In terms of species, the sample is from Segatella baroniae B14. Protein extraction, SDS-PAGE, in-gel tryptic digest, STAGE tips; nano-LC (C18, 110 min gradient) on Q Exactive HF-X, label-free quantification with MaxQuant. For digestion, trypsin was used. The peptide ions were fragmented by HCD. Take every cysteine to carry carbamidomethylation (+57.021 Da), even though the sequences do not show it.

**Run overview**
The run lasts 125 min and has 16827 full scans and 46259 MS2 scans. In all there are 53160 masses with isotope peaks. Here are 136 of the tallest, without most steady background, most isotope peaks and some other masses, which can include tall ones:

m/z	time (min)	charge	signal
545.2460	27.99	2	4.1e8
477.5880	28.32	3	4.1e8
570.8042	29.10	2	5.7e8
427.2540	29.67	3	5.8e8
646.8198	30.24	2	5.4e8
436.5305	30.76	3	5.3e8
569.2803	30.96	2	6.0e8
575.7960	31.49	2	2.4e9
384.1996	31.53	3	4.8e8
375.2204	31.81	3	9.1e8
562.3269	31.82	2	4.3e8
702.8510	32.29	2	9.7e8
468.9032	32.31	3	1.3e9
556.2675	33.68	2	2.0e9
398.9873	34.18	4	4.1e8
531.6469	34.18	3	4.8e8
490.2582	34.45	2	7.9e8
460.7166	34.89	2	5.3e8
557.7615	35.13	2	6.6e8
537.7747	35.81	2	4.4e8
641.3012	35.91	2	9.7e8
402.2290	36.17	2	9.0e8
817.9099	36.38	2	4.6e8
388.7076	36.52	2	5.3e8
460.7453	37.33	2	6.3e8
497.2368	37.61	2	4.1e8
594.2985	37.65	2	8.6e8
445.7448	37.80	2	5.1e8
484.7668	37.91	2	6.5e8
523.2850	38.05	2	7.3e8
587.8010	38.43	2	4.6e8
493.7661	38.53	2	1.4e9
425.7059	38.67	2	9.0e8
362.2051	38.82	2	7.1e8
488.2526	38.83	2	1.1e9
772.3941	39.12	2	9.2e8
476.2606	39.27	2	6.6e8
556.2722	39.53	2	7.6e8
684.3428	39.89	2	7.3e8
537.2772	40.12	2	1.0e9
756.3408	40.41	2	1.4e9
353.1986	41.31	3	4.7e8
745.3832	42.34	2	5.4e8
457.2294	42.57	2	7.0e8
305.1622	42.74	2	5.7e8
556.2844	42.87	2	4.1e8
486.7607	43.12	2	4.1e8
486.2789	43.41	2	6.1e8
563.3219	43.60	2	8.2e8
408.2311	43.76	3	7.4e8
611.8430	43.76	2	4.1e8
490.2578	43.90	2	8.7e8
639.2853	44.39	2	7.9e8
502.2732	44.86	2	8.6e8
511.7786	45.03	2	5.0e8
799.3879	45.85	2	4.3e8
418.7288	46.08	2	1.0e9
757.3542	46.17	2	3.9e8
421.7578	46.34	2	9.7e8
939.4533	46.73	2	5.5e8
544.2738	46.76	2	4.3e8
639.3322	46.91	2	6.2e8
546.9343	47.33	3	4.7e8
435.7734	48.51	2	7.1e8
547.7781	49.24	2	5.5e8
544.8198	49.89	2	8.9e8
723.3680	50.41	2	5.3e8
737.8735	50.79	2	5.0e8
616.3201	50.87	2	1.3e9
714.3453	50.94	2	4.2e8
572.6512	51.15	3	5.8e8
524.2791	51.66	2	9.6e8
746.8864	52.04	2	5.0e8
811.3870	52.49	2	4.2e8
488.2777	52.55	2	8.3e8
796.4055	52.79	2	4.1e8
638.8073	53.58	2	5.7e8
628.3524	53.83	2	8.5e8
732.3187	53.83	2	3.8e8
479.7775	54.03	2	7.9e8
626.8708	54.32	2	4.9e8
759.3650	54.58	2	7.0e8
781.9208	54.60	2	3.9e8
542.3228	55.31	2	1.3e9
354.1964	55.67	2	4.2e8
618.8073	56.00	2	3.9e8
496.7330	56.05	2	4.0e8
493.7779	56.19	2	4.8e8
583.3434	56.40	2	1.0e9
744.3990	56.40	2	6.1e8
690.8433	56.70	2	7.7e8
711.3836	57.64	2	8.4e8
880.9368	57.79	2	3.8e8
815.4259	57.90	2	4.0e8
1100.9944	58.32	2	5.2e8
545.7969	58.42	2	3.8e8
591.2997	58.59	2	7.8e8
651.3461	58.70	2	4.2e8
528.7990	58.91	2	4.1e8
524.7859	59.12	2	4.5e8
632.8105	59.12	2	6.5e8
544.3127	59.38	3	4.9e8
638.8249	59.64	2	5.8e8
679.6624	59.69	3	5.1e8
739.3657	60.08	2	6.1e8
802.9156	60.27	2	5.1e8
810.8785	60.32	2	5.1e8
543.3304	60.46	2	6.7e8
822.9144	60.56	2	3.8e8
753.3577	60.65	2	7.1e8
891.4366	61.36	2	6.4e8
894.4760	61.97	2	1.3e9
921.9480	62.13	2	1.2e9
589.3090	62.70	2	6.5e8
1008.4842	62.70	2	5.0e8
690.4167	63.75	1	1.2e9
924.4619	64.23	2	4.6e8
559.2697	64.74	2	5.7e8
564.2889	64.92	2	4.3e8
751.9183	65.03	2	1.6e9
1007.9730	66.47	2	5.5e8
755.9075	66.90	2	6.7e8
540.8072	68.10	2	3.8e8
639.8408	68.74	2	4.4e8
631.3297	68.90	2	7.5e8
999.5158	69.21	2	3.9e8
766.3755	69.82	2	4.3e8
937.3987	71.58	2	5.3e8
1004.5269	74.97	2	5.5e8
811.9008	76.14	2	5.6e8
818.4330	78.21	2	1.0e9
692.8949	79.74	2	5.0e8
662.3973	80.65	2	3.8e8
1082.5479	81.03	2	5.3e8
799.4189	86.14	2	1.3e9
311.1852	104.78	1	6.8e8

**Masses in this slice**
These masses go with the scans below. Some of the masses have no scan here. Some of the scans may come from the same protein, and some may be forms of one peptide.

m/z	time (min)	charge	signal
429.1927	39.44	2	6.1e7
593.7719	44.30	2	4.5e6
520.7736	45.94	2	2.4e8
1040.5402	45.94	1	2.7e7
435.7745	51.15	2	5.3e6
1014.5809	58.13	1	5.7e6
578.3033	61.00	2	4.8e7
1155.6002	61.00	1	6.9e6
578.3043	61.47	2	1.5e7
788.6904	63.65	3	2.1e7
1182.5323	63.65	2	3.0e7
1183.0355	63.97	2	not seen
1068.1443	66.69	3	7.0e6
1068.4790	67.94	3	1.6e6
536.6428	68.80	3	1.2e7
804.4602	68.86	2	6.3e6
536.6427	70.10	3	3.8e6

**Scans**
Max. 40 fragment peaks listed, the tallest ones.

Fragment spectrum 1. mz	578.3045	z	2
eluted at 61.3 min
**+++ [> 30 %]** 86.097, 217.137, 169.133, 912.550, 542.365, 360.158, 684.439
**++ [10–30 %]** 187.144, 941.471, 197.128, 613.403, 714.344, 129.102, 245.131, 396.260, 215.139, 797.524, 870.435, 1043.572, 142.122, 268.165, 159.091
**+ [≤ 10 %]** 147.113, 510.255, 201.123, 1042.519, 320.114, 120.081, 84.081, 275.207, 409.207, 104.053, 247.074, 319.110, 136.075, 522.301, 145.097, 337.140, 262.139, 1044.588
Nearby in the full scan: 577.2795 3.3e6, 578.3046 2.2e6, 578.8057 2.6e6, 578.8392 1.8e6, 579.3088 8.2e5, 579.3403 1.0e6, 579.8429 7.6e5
Ion assignments: 147.113: y1 +K; 262.139: y2 +D; 409.207: y3 +F; 510.255: y4 +T; 714.344: y6 +GF; 870.435: y8 +GV; 941.471: y9 +A; 1042.519: y10 +T; 215.139: b2 +IT; 129.102: y1-H2O; 197.128: b2-H2O; 268.165: b3-H2O; 187.144: a2; 84.081: imm(K-NH3); 86.097: imm(L/I); 120.081: imm(F)
ID: ITAGVGFTFDK
Confidence: near certain
Lower-ranked matches: none
Source protein: Uncharacterized protein (PBR_0146, D8DXW1, Segatella baroniae)

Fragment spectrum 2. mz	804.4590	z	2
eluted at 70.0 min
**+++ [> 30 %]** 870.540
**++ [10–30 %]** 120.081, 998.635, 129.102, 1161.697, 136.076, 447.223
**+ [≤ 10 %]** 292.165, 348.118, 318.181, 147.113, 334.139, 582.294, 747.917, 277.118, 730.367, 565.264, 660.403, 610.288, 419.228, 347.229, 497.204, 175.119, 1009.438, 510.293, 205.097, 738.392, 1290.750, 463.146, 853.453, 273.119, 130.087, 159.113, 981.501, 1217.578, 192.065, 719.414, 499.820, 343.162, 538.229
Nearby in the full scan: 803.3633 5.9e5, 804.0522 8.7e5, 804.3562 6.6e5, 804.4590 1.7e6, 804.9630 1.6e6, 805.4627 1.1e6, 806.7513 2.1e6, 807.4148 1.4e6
Ion assignments: 175.119: y1 +R; 660.403: y6; 870.540: y8 +PI; 998.635: y9 +K; 499.820: y9++; 1161.697: y10 +Y; 1290.750: y11 +E; 719.414: y12++ +F; 747.917: y13++ +G; 318.181: b3 +LGF; 447.223: b4 +E; 610.288: b5 +Y; 419.228: a4; 582.294: a5; 205.097: GF internal; 277.118: FE internal; 292.165: YK internal; 334.139: GFE internal; 497.204: GFEY internal; 120.081: imm(F); 136.076: imm(Y)
ID: LGFEYKPISTIALR
Confidence: near certain
Lower-ranked matches: none
Source protein: Uncharacterized protein (PBR_0146, D8DXW1, Segatella baroniae)

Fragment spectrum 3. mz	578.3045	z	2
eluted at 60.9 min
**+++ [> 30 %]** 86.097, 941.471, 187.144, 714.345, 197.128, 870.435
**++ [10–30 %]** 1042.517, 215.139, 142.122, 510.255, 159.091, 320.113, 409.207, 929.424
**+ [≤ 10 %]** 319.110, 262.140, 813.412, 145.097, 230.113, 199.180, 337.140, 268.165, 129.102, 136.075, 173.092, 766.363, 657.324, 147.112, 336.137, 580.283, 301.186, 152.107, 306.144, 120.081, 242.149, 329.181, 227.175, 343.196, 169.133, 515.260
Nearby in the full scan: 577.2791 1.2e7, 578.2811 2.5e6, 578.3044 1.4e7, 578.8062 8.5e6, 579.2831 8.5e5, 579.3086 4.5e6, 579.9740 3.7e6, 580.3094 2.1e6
Same precursor as scan 1 and at about the same time. The peaks in common include scan 1's y1, y2, y3, y4, y6, y8, y9 and y10.
Ion assignments: 147.112: y1 +K; 262.140: y2 +D; 409.207: y3 +F; 510.255: y4 +T; 657.324: y5 +F; 714.345: y6 +G; 813.412: y7 +V; 870.435: y8 +G; 941.471: y9 +A; 1042.517: y10 +T; 215.139: b2 +IT; 343.196: b4 +AG; 129.102: y1-H2O; 197.128: b2-H2O; 268.165: b3-H2O; 187.144: a2; 145.097: TA-CO internal; 173.092: TA internal; 230.113: TAG internal; 306.144: GFT internal; 329.181: TAGV internal; 86.097: imm(L/I); 120.081: imm(F)
ID: ITAGVGFTFDK
Confidence: near certain
Lower-ranked matches: none
Source protein: Uncharacterized protein (PBR_0146, D8DXW1, Segatella baroniae)

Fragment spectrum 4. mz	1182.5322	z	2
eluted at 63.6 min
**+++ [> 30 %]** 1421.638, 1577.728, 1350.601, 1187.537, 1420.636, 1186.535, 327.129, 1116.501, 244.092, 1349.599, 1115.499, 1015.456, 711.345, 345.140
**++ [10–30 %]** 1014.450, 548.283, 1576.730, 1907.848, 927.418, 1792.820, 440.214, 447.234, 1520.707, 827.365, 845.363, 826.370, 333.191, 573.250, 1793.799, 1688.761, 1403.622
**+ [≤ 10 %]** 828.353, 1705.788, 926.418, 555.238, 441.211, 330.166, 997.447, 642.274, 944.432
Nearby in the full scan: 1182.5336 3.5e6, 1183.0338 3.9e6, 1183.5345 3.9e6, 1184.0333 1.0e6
Ion assignments: 333.191: y2 +WK; 447.234: y3 +N; 548.283: y4 +T; 711.345: y5 +Y; 826.370: y6 +D; 927.418: y7 +T; 1014.450: y8 +S; 1115.499: y9 +T; 1186.535: y10 +A; 1349.599: y11 +Y; 1420.636: y12 +A; 1576.730: y14 +GV; 244.092: b2 +DQ; 345.140: b3 +T; 573.250: b5 +LD; 845.363: b8 +SQG; 944.432: b9 +V; 1403.622: y12-NH3; 1116.501: y20-NH3++; 327.129: b3-H2O; 440.214: b4-H2O; 555.238: b5-H2O; 642.274: b6-H2O; 926.418: b9-H2O; 330.166: TLD internal; 1015.456: y8 isotope; 1187.537: y10 isotope; 1350.601: y11 isotope
ID: DQTLDSQGVAYATSTDYTNWK
Confidence: near certain
Lower-ranked matches: none
Source protein: Uncharacterized protein (PBR_0146, D8DXW1, Segatella baroniae)

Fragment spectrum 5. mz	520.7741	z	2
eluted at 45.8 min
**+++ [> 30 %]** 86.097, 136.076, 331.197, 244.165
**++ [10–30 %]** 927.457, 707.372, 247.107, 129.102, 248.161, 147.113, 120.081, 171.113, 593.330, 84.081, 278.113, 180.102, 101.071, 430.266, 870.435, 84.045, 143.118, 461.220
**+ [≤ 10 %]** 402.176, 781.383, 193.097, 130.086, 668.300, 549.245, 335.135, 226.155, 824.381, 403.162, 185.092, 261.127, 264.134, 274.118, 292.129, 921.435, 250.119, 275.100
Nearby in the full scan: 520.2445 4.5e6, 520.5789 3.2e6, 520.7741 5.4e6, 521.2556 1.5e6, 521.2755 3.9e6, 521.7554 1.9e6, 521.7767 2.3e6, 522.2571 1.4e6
Ion assignments: 147.113: y1 +K; 244.165: y2 +P; 331.197: y3 +S; 430.266: y4 +V; 593.330: y5 +Y; 707.372: y6 +N; 870.435: y7 +Y; 927.457: y8 +G; 171.113: b2 +LG; 129.102: y1-H2O; 130.086: y1-NH3; 226.155: y2-H2O; 143.118: a2; 185.092: SP internal; 250.119: YN-CO internal; 278.113: YN internal; 335.135: GYN internal; 84.081: imm(K-NH3); 86.097: imm(L/I); 136.076: imm(Y)
ID: LGYNYVSPK
Confidence: near certain
Lower-ranked matches: none
Source protein: Uncharacterized protein (PBR_0146, D8DXW1, Segatella baroniae)

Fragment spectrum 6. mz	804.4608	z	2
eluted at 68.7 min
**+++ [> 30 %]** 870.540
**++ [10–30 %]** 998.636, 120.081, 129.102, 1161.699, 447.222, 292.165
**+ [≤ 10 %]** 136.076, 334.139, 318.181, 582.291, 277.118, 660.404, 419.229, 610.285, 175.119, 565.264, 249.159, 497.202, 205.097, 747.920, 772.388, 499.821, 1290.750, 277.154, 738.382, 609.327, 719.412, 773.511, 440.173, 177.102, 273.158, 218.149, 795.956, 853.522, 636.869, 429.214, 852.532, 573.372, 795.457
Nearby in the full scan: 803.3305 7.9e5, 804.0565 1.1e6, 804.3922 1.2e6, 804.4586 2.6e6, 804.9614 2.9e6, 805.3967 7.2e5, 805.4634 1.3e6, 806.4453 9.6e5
The same precursor as scan 2. The peaks in common include that scan's y6, y8, y9, y9++, y10, y11, y12++ and y13++.
Ion assignments: 175.119: y1 +R; 573.372: y5; 660.404: y6 +S; 870.540: y8 +PI; 998.636: y9 +K; 499.821: y9++; 1161.699: y10 +Y; 1290.750: y11 +E; 719.412: y12++ +F; 747.920: y13++ +G; 318.181: b3 +LGF; 447.222: b4 +E; 610.285: b5 +Y; 738.382: b6 +K; 852.532: y8-H2O; 853.522: y8-NH3; 636.869: y11-H2O++; 429.214: b4-H2O; 419.229: a4; 582.291: a5; 795.457: prec-H2O++; 795.956: prec-NH3++; 177.102: GF-CO internal; 205.097: GF internal; 277.118: FE internal; 292.165: YK internal; 334.139: GFE internal; 497.202: GFEY internal; 120.081: imm(F); 136.076: imm(Y)
ID: LGFEYKPISTIALR
Confidence: near certain
Lower-ranked matches: none
Source protein: Uncharacterized protein (PBR_0146, D8DXW1, Segatella baroniae)

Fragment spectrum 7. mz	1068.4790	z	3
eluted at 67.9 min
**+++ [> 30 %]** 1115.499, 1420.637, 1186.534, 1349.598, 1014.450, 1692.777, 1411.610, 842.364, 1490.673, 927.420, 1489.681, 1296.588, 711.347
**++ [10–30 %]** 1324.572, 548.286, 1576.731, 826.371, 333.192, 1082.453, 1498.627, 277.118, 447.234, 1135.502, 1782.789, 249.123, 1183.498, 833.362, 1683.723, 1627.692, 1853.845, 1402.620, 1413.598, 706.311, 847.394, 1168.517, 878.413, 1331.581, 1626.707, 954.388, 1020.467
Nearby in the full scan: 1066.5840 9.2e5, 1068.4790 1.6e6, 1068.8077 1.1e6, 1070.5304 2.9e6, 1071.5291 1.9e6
Ion assignments: 333.192: y2 +WK; 447.234: y3 +N; 548.286: y4 +T; 711.347: y5 +Y; 826.371: y6 +D; 927.420: y7 +T; 1014.450: y8 +S; 1115.499: y9 +T; 1186.534: y10 +A; 1349.598: y11 +Y; 1420.637: y12 +A; 1576.731: y14 +GV; 277.118: b2 +FE; 954.388: b8; 1082.453: b9 +Q; 1183.498: b10 +T; 1296.588: b11 +L; 1411.610: b12 +D; 706.311: b12++; 1626.707: b14 +SQ; 1683.723: b15 +G; 842.364: b15++; 1782.789: b16 +V; 1853.845: b17 +A; 1168.517: y10-H2O; 1331.581: y11-H2O; 1402.620: y12-H2O; 833.362: b15-H2O++; 249.123: a2
ID: FESDGFRDQTLDSQGVAYATSTDYTNWK at M+1
Confidence: near certain
Lower-ranked matches: none
Source protein: Uncharacterized protein (PBR_0146, D8DXW1, Segatella baroniae)

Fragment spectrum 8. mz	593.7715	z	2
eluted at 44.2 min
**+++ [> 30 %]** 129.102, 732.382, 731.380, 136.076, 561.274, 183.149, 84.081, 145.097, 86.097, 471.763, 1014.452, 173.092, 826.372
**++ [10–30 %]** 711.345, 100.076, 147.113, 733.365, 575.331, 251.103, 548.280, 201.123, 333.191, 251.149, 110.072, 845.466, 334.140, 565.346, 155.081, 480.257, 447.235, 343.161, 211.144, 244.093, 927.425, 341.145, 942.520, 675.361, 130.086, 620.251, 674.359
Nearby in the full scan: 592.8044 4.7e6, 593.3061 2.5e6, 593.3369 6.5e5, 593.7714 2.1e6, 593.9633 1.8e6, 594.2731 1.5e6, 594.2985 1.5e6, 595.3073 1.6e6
Against scan 4, this peptide measures about 1177.52 Da lighter. Shared peaks include scan 4's y2, y3, y4, y5, y6, y7 and y8.
Ion assignments: 147.113: y1 +K; 333.191: y2 +W; 447.235: y3 +N; 548.280: y4 +T; 711.345: y5 +Y; 826.372: y6 +D; 927.425: y7 +T; 1014.452: y8 +S; 173.092: b2 +AT; 129.102: y1-H2O; 130.086: y1-NH3; 155.081: b2-H2O; 343.161: b4-H2O; 145.097: a2; 84.081: imm(K-NH3); 136.076: imm(Y)
ID: ATSTDYTNWK
Confidence: near certain
Lower-ranked matches: none
Source protein: Uncharacterized protein (PBR_0146, D8DXW1, Segatella baroniae)

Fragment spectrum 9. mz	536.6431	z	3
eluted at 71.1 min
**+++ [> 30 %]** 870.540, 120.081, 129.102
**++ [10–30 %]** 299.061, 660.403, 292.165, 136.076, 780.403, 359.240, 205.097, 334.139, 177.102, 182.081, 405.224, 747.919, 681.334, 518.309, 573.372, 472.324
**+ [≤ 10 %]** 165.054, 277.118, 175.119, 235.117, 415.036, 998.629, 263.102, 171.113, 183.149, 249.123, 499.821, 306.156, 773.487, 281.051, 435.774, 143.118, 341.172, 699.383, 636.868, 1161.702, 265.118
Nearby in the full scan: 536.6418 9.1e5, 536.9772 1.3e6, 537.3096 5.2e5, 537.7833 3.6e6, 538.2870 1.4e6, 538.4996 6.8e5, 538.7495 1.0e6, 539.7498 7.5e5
Same neutral mass as scan 6, at another charge, but 2 min later. The peaks in common include scan 6's y1, y5, y6, y8, y9, y9++, y10 and y13++.
Ion assignments: 175.119: y1 +R; 359.240: y3 +AL; 472.324: y4 +I; 573.372: y5 +T; 660.403: y6 +S; 773.487: y7 +I; 870.540: y8 +P; 435.774: y8++; 998.629: y9 +K; 499.821: y9++; 1161.702: y10 +Y; 747.919: y13++ +GFE; 171.113: b2 +LG; 636.868: y11-H2O++; 143.118: a2; 177.102: GF-CO internal; 205.097: GF internal; 249.123: FE-CO internal; 277.118: FE internal; 292.165: YK internal; 334.139: GFE internal; 120.081: imm(F); 136.076: imm(Y)
ID: LGFEYKPISTIALR
Confidence: near certain
Lower-ranked matches: none
Source protein: Uncharacterized protein (PBR_0146, D8DXW1, Segatella baroniae)

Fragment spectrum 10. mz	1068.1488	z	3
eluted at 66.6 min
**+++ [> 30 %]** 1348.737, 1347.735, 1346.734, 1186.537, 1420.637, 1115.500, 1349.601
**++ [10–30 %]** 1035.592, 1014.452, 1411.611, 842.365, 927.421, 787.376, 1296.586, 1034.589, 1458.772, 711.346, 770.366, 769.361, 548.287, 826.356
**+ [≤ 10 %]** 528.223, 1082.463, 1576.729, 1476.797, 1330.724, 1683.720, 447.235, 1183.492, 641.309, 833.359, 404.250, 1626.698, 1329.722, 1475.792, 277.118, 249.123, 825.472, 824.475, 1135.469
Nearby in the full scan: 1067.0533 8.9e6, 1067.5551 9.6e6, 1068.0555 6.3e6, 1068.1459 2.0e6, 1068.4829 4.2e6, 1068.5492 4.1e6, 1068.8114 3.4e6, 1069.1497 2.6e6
Compared with scan 4, this peptide measures about 838.37 Da heavier. The peaks in common include that scan's y5, y7, y8, y9, y10, y11, y12 and y14. Moved by the same mass: scan 4's b2 to 1082.463 (b9 here), b3 to 1183.492 (b10 here), b5 to 1411.611 (b12 here), b8 to 1683.720 (b15 here).
Ion assignments: 447.235: y3 +NWK; 548.287: y4 +T; 711.346: y5 +Y; 927.421: y7 +TD; 1014.452: y8 +S; 1115.500: y9 +T; 1186.537: y10 +A; 1349.601: y11 +Y; 1420.637: y12 +A; 1576.729: y14 +GV; 277.118: b2 +FE; 1082.463: b9; 1183.492: b10 +T; 1296.586: b11 +L; 1411.611: b12 +D; 1626.698: b14 +SQ; 1683.720: b15 +G; 842.365: b15++; 833.359: b15-H2O++; 249.123: a2
ID: FESDGFRDQTLDSQGVAYATSTDYTNWK
Confidence: near certain
Lower-ranked matches: none
Source protein: Uncharacterized protein (PBR_0146, D8DXW1, Segatella baroniae)
Apparently also in the isolation window: IGTCGGLQPNTPIGTYVASVK (2+, m/z 1067.05): 404.250: y4; 787.376: b8; 1034.589: y10; 1346.734: y13

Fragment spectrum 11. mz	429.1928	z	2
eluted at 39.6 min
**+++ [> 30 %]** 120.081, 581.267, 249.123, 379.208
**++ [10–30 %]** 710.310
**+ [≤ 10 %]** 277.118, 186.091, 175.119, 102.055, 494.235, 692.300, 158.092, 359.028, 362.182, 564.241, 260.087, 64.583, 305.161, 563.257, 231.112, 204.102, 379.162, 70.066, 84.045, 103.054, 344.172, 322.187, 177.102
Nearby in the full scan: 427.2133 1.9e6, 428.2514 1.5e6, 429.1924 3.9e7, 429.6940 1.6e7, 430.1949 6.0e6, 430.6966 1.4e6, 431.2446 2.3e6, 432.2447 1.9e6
Ion assignments: 175.119: y1 +R; 322.187: y2 +F; 379.208: y3 +G; 494.235: y4 +D; 581.267: y5 +S; 710.310: y6 +E; 277.118: b2 +FE; 158.092: y1-NH3; 305.161: y2-NH3; 362.182: y3-NH3; 563.257: y5-H2O; 564.241: y5-NH3; 692.300: y6-H2O; 249.123: a2; 260.087: SDG internal; 84.045: imm(E-H2O); 102.055: imm(E); 120.081: imm(F)
ID: FESDGFR
Confidence: near certain
Lower-ranked matches: none
Source protein: Uncharacterized protein (PBR_0146, D8DXW1, Segatella baroniae)

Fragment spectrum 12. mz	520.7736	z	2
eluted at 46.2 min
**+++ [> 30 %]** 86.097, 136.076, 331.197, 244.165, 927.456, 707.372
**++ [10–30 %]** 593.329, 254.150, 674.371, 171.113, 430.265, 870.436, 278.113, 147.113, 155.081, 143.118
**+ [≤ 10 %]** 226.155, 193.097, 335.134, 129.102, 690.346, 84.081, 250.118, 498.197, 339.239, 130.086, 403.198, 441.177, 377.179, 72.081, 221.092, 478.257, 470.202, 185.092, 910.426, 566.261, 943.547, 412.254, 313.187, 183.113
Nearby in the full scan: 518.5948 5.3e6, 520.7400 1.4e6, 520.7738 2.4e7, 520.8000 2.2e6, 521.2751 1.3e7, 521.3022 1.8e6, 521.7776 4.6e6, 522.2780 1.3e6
The same precursor as scan 5 and at about the same time. Shared peaks include scan 5's y1, y2, y3, y4, y5, y6, y7 and y8.
Ion assignments: 147.113: y1 +K; 244.165: y2 +P; 331.197: y3 +S; 430.265: y4 +V; 593.329: y5 +Y; 707.372: y6 +N; 870.436: y7 +Y; 927.456: y8 +G; 171.113: b2 +LG; 129.102: y1-H2O; 130.086: y1-NH3; 226.155: y2-H2O; 313.187: y3-H2O; 412.254: y4-H2O; 690.346: y6-NH3; 910.426: y8-NH3; 143.118: a2; 185.092: SP internal; 193.097: GY-CO internal; 221.092: GY internal; 250.118: YN-CO internal; 278.113: YN internal; 335.134: GYN internal; 377.179: NYV internal; 441.177: YNY internal; 498.197: GYNY internal; 72.081: imm(V); 84.081: imm(K-NH3); 86.097: imm(L/I); 136.076: imm(Y)
ID: LGYNYVSPK
Confidence: near certain
Lower-ranked matches: none
Source protein: Uncharacterized protein (PBR_0146, D8DXW1, Segatella baroniae)

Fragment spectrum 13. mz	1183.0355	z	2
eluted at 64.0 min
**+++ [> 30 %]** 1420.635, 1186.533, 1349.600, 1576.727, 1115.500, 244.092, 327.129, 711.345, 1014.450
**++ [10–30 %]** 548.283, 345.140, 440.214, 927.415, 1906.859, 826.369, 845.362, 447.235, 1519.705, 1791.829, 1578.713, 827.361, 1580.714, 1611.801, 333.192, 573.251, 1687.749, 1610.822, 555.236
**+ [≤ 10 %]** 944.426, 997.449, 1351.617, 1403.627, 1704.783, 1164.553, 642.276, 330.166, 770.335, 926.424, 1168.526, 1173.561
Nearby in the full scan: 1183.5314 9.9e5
Ion assignments: 333.192: y2 +WK; 447.235: y3 +N; 548.283: y4 +T; 711.345: y5 +Y; 826.369: y6 +D; 927.415: y7 +T; 1014.450: y8 +S; 1115.500: y9 +T; 1186.533: y10 +A; 1349.600: y11 +Y; 1420.635: y12 +A; 1519.705: y13 +V; 1576.727: y14 +G; 1704.783: y15 +Q; 1791.829: y16 +S; 1906.859: y17 +D; 244.092: b2 +DQ; 345.140: b3 +T; 573.251: b5 +LD; 845.362: b8 +SQG; 944.426: b9 +V; 1168.526: y10-H2O; 1687.749: y15-NH3; 327.129: b3-H2O; 440.214: b4-H2O; 555.236: b5-H2O; 642.276: b6-H2O; 770.335: b7-H2O; 926.424: b9-H2O; 997.449: b10-H2O; 330.166: TLD internal
ID: DQTLDSQGVAYATSTDYTNWK at M+1
Confidence: near certain
Lower-ranked matches: none
Source protein: Uncharacterized protein (PBR_0146, D8DXW1, Segatella baroniae)

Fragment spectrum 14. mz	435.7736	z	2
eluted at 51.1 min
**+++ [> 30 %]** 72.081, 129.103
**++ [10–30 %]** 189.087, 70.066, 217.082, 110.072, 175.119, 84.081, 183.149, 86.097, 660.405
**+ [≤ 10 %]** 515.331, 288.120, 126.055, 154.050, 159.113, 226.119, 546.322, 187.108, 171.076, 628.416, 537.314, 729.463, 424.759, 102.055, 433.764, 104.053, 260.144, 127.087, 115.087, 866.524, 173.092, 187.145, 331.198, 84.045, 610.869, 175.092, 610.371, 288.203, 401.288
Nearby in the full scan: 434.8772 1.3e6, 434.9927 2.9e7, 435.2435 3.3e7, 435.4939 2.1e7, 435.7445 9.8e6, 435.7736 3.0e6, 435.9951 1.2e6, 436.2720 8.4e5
Ion assignments: 175.119: y1 +R; 288.203: y2 +L; 660.405: y6; 183.149: a2; 70.066: imm(P); 86.097: imm(L/I)
ID: PISTIALR
Confidence: toss-up
Lower-ranked matches: none
Source protein: Uncharacterized protein (PBR_0146, D8DXW1, Segatella baroniae), if the peptide is right

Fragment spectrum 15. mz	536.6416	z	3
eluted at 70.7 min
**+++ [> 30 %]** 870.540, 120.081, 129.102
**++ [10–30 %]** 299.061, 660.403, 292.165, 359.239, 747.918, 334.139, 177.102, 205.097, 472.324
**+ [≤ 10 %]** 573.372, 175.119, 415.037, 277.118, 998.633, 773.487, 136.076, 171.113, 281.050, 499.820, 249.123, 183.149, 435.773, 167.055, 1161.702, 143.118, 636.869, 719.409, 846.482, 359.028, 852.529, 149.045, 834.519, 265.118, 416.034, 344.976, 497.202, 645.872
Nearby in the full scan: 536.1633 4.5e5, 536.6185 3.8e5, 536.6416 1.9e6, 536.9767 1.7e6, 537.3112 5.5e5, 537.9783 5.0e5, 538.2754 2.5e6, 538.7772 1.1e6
Same neutral mass as scan 2, in a different charge state. Shared peaks include that scan's y1, y6, y8, y9, y9++, y10, y12++ and y13++.
Ion assignments: 175.119: y1 +R; 359.239: y3 +AL; 472.324: y4 +I; 573.372: y5 +T; 660.403: y6 +S; 773.487: y7 +I; 870.540: y8 +P; 435.773: y8++; 998.633: y9 +K; 499.820: y9++; 1161.702: y10 +Y; 645.872: y11++ +E; 719.409: y12++ +F; 747.918: y13++ +G; 171.113: b2 +LG; 852.529: y8-H2O; 636.869: y11-H2O++; 143.118: a2; 177.102: GF-CO internal; 205.097: GF internal; 249.123: FE-CO internal; 277.118: FE internal; 292.165: YK internal; 334.139: GFE internal; 497.202: GFEY internal; 120.081: imm(F); 136.076: imm(Y)
ID: LGFEYKPISTIALR
Confidence: near certain
Lower-ranked matches: none
Source protein: Uncharacterized protein (PBR_0146, D8DXW1, Segatella baroniae)

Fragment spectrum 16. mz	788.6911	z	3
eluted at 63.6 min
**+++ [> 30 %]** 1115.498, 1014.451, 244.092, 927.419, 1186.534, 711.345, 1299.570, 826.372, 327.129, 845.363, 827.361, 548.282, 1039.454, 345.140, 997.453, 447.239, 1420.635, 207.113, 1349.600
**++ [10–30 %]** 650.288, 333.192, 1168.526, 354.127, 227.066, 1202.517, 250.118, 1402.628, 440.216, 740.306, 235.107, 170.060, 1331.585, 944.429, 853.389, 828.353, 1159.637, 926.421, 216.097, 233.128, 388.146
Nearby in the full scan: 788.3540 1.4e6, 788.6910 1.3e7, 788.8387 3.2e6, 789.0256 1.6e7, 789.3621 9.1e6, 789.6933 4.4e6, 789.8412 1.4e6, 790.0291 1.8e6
Same neutral mass as scan 4, in a different charge state and at about the same time. The peaks in common include that scan's y5, y6, y7, y8, y9, y10, y11 and y12.
Ion assignments: 333.192: y2 +WK; 447.239: y3 +N; 548.282: y4 +T; 711.345: y5 +Y; 826.372: y6 +D; 927.419: y7 +T; 1014.451: y8 +S; 1115.498: y9 +T; 1186.534: y10 +A; 1349.600: y11 +Y; 1420.635: y12 +A; 244.092: b2 +DQ; 345.140: b3 +T; 845.363: b8; 944.429: b9 +V; 1168.526: y10-H2O; 1331.585: y11-H2O; 1402.628: y12-H2O; 227.066: b2-NH3; 327.129: b3-H2O; 440.216: b4-H2O; 926.421: b9-H2O; 997.453: b10-H2O; 216.097: a2; 207.113: AY-CO internal; 235.107: AY internal; 388.146: DSQG internal
ID: DQTLDSQGVAYATSTDYTNWK
Confidence: near certain
Lower-ranked matches: none
Source protein: Uncharacterized protein (PBR_0146, D8DXW1, Segatella baroniae)

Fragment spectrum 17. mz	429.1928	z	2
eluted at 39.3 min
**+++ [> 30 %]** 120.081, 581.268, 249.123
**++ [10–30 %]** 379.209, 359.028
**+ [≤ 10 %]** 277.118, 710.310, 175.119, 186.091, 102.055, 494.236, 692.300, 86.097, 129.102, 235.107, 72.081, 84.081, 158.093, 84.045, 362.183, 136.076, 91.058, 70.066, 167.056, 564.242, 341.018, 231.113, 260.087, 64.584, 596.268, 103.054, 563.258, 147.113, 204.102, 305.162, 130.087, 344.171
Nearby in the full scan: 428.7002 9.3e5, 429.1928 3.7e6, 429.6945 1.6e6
The same precursor as scan 11 and at about the same time. Recurring here: that scan's b2, y1, y3, y4, y5 and y6.
Ion assignments: 175.119: y1 +R; 379.209: y3 +GF; 494.236: y4 +D; 581.268: y5 +S; 710.310: y6 +E; 277.118: b2 +FE; 158.093: y1-NH3; 305.162: y2-NH3; 362.183: y3-NH3; 563.258: y5-H2O; 564.242: y5-NH3; 692.300: y6-H2O; 249.123: a2; 260.087: SDG internal; 84.045: imm(E-H2O); 102.055: imm(E); 120.081: imm(F)
ID: FESDGFR
Confidence: near certain
Lower-ranked matches: none
Source protein: Uncharacterized protein (PBR_0146, D8DXW1, Segatella baroniae)

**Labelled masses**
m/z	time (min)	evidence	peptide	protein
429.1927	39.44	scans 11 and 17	FESDGFR	Uncharacterized protein (D8DXW1)
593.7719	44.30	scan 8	ATSTDYTNWK	Uncharacterized protein (D8DXW1)
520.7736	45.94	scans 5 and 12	LGYNYVSPK	Uncharacterized protein (D8DXW1)
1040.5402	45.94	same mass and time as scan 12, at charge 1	LGYNYVSPK	Uncharacterized protein (D8DXW1)
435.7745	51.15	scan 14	PISTIALR (only a guess)	Uncharacterized protein (D8DXW1), if the peptide is right
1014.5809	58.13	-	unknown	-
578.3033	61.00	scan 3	ITAGVGFTFDK	Uncharacterized protein (D8DXW1)
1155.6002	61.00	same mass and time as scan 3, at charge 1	ITAGVGFTFDK	Uncharacterized protein (D8DXW1)
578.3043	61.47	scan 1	ITAGVGFTFDK	Uncharacterized protein (D8DXW1)
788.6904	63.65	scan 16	DQTLDSQGVAYATSTDYTNWK	Uncharacterized protein (D8DXW1)
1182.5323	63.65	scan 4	DQTLDSQGVAYATSTDYTNWK	Uncharacterized protein (D8DXW1)
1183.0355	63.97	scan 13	DQTLDSQGVAYATSTDYTNWK at M+1	Uncharacterized protein (D8DXW1)
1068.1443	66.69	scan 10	FESDGFRDQTLDSQGVAYATSTDYTNWK	Uncharacterized protein (D8DXW1)
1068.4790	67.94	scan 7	FESDGFRDQTLDSQGVAYATSTDYTNWK at M+1	Uncharacterized protein (D8DXW1)
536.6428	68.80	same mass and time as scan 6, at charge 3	LGFEYKPISTIALR	Uncharacterized protein (D8DXW1)
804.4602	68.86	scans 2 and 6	LGFEYKPISTIALR	Uncharacterized protein (D8DXW1)
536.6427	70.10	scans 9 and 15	LGFEYKPISTIALR	Uncharacterized protein (D8DXW1)

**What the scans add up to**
- Scans 1, 2, 3, 4, 5, 6, 7, 8, 9, 10, 11, 12, 13, 15, 16 and 17: 7 peptides of Uncharacterized protein (PBR_0146, D8DXW1, Segatella baroniae). These scans cover residues 413-463 and 468-478 of its 531 residues. Scan 14 may belong here too.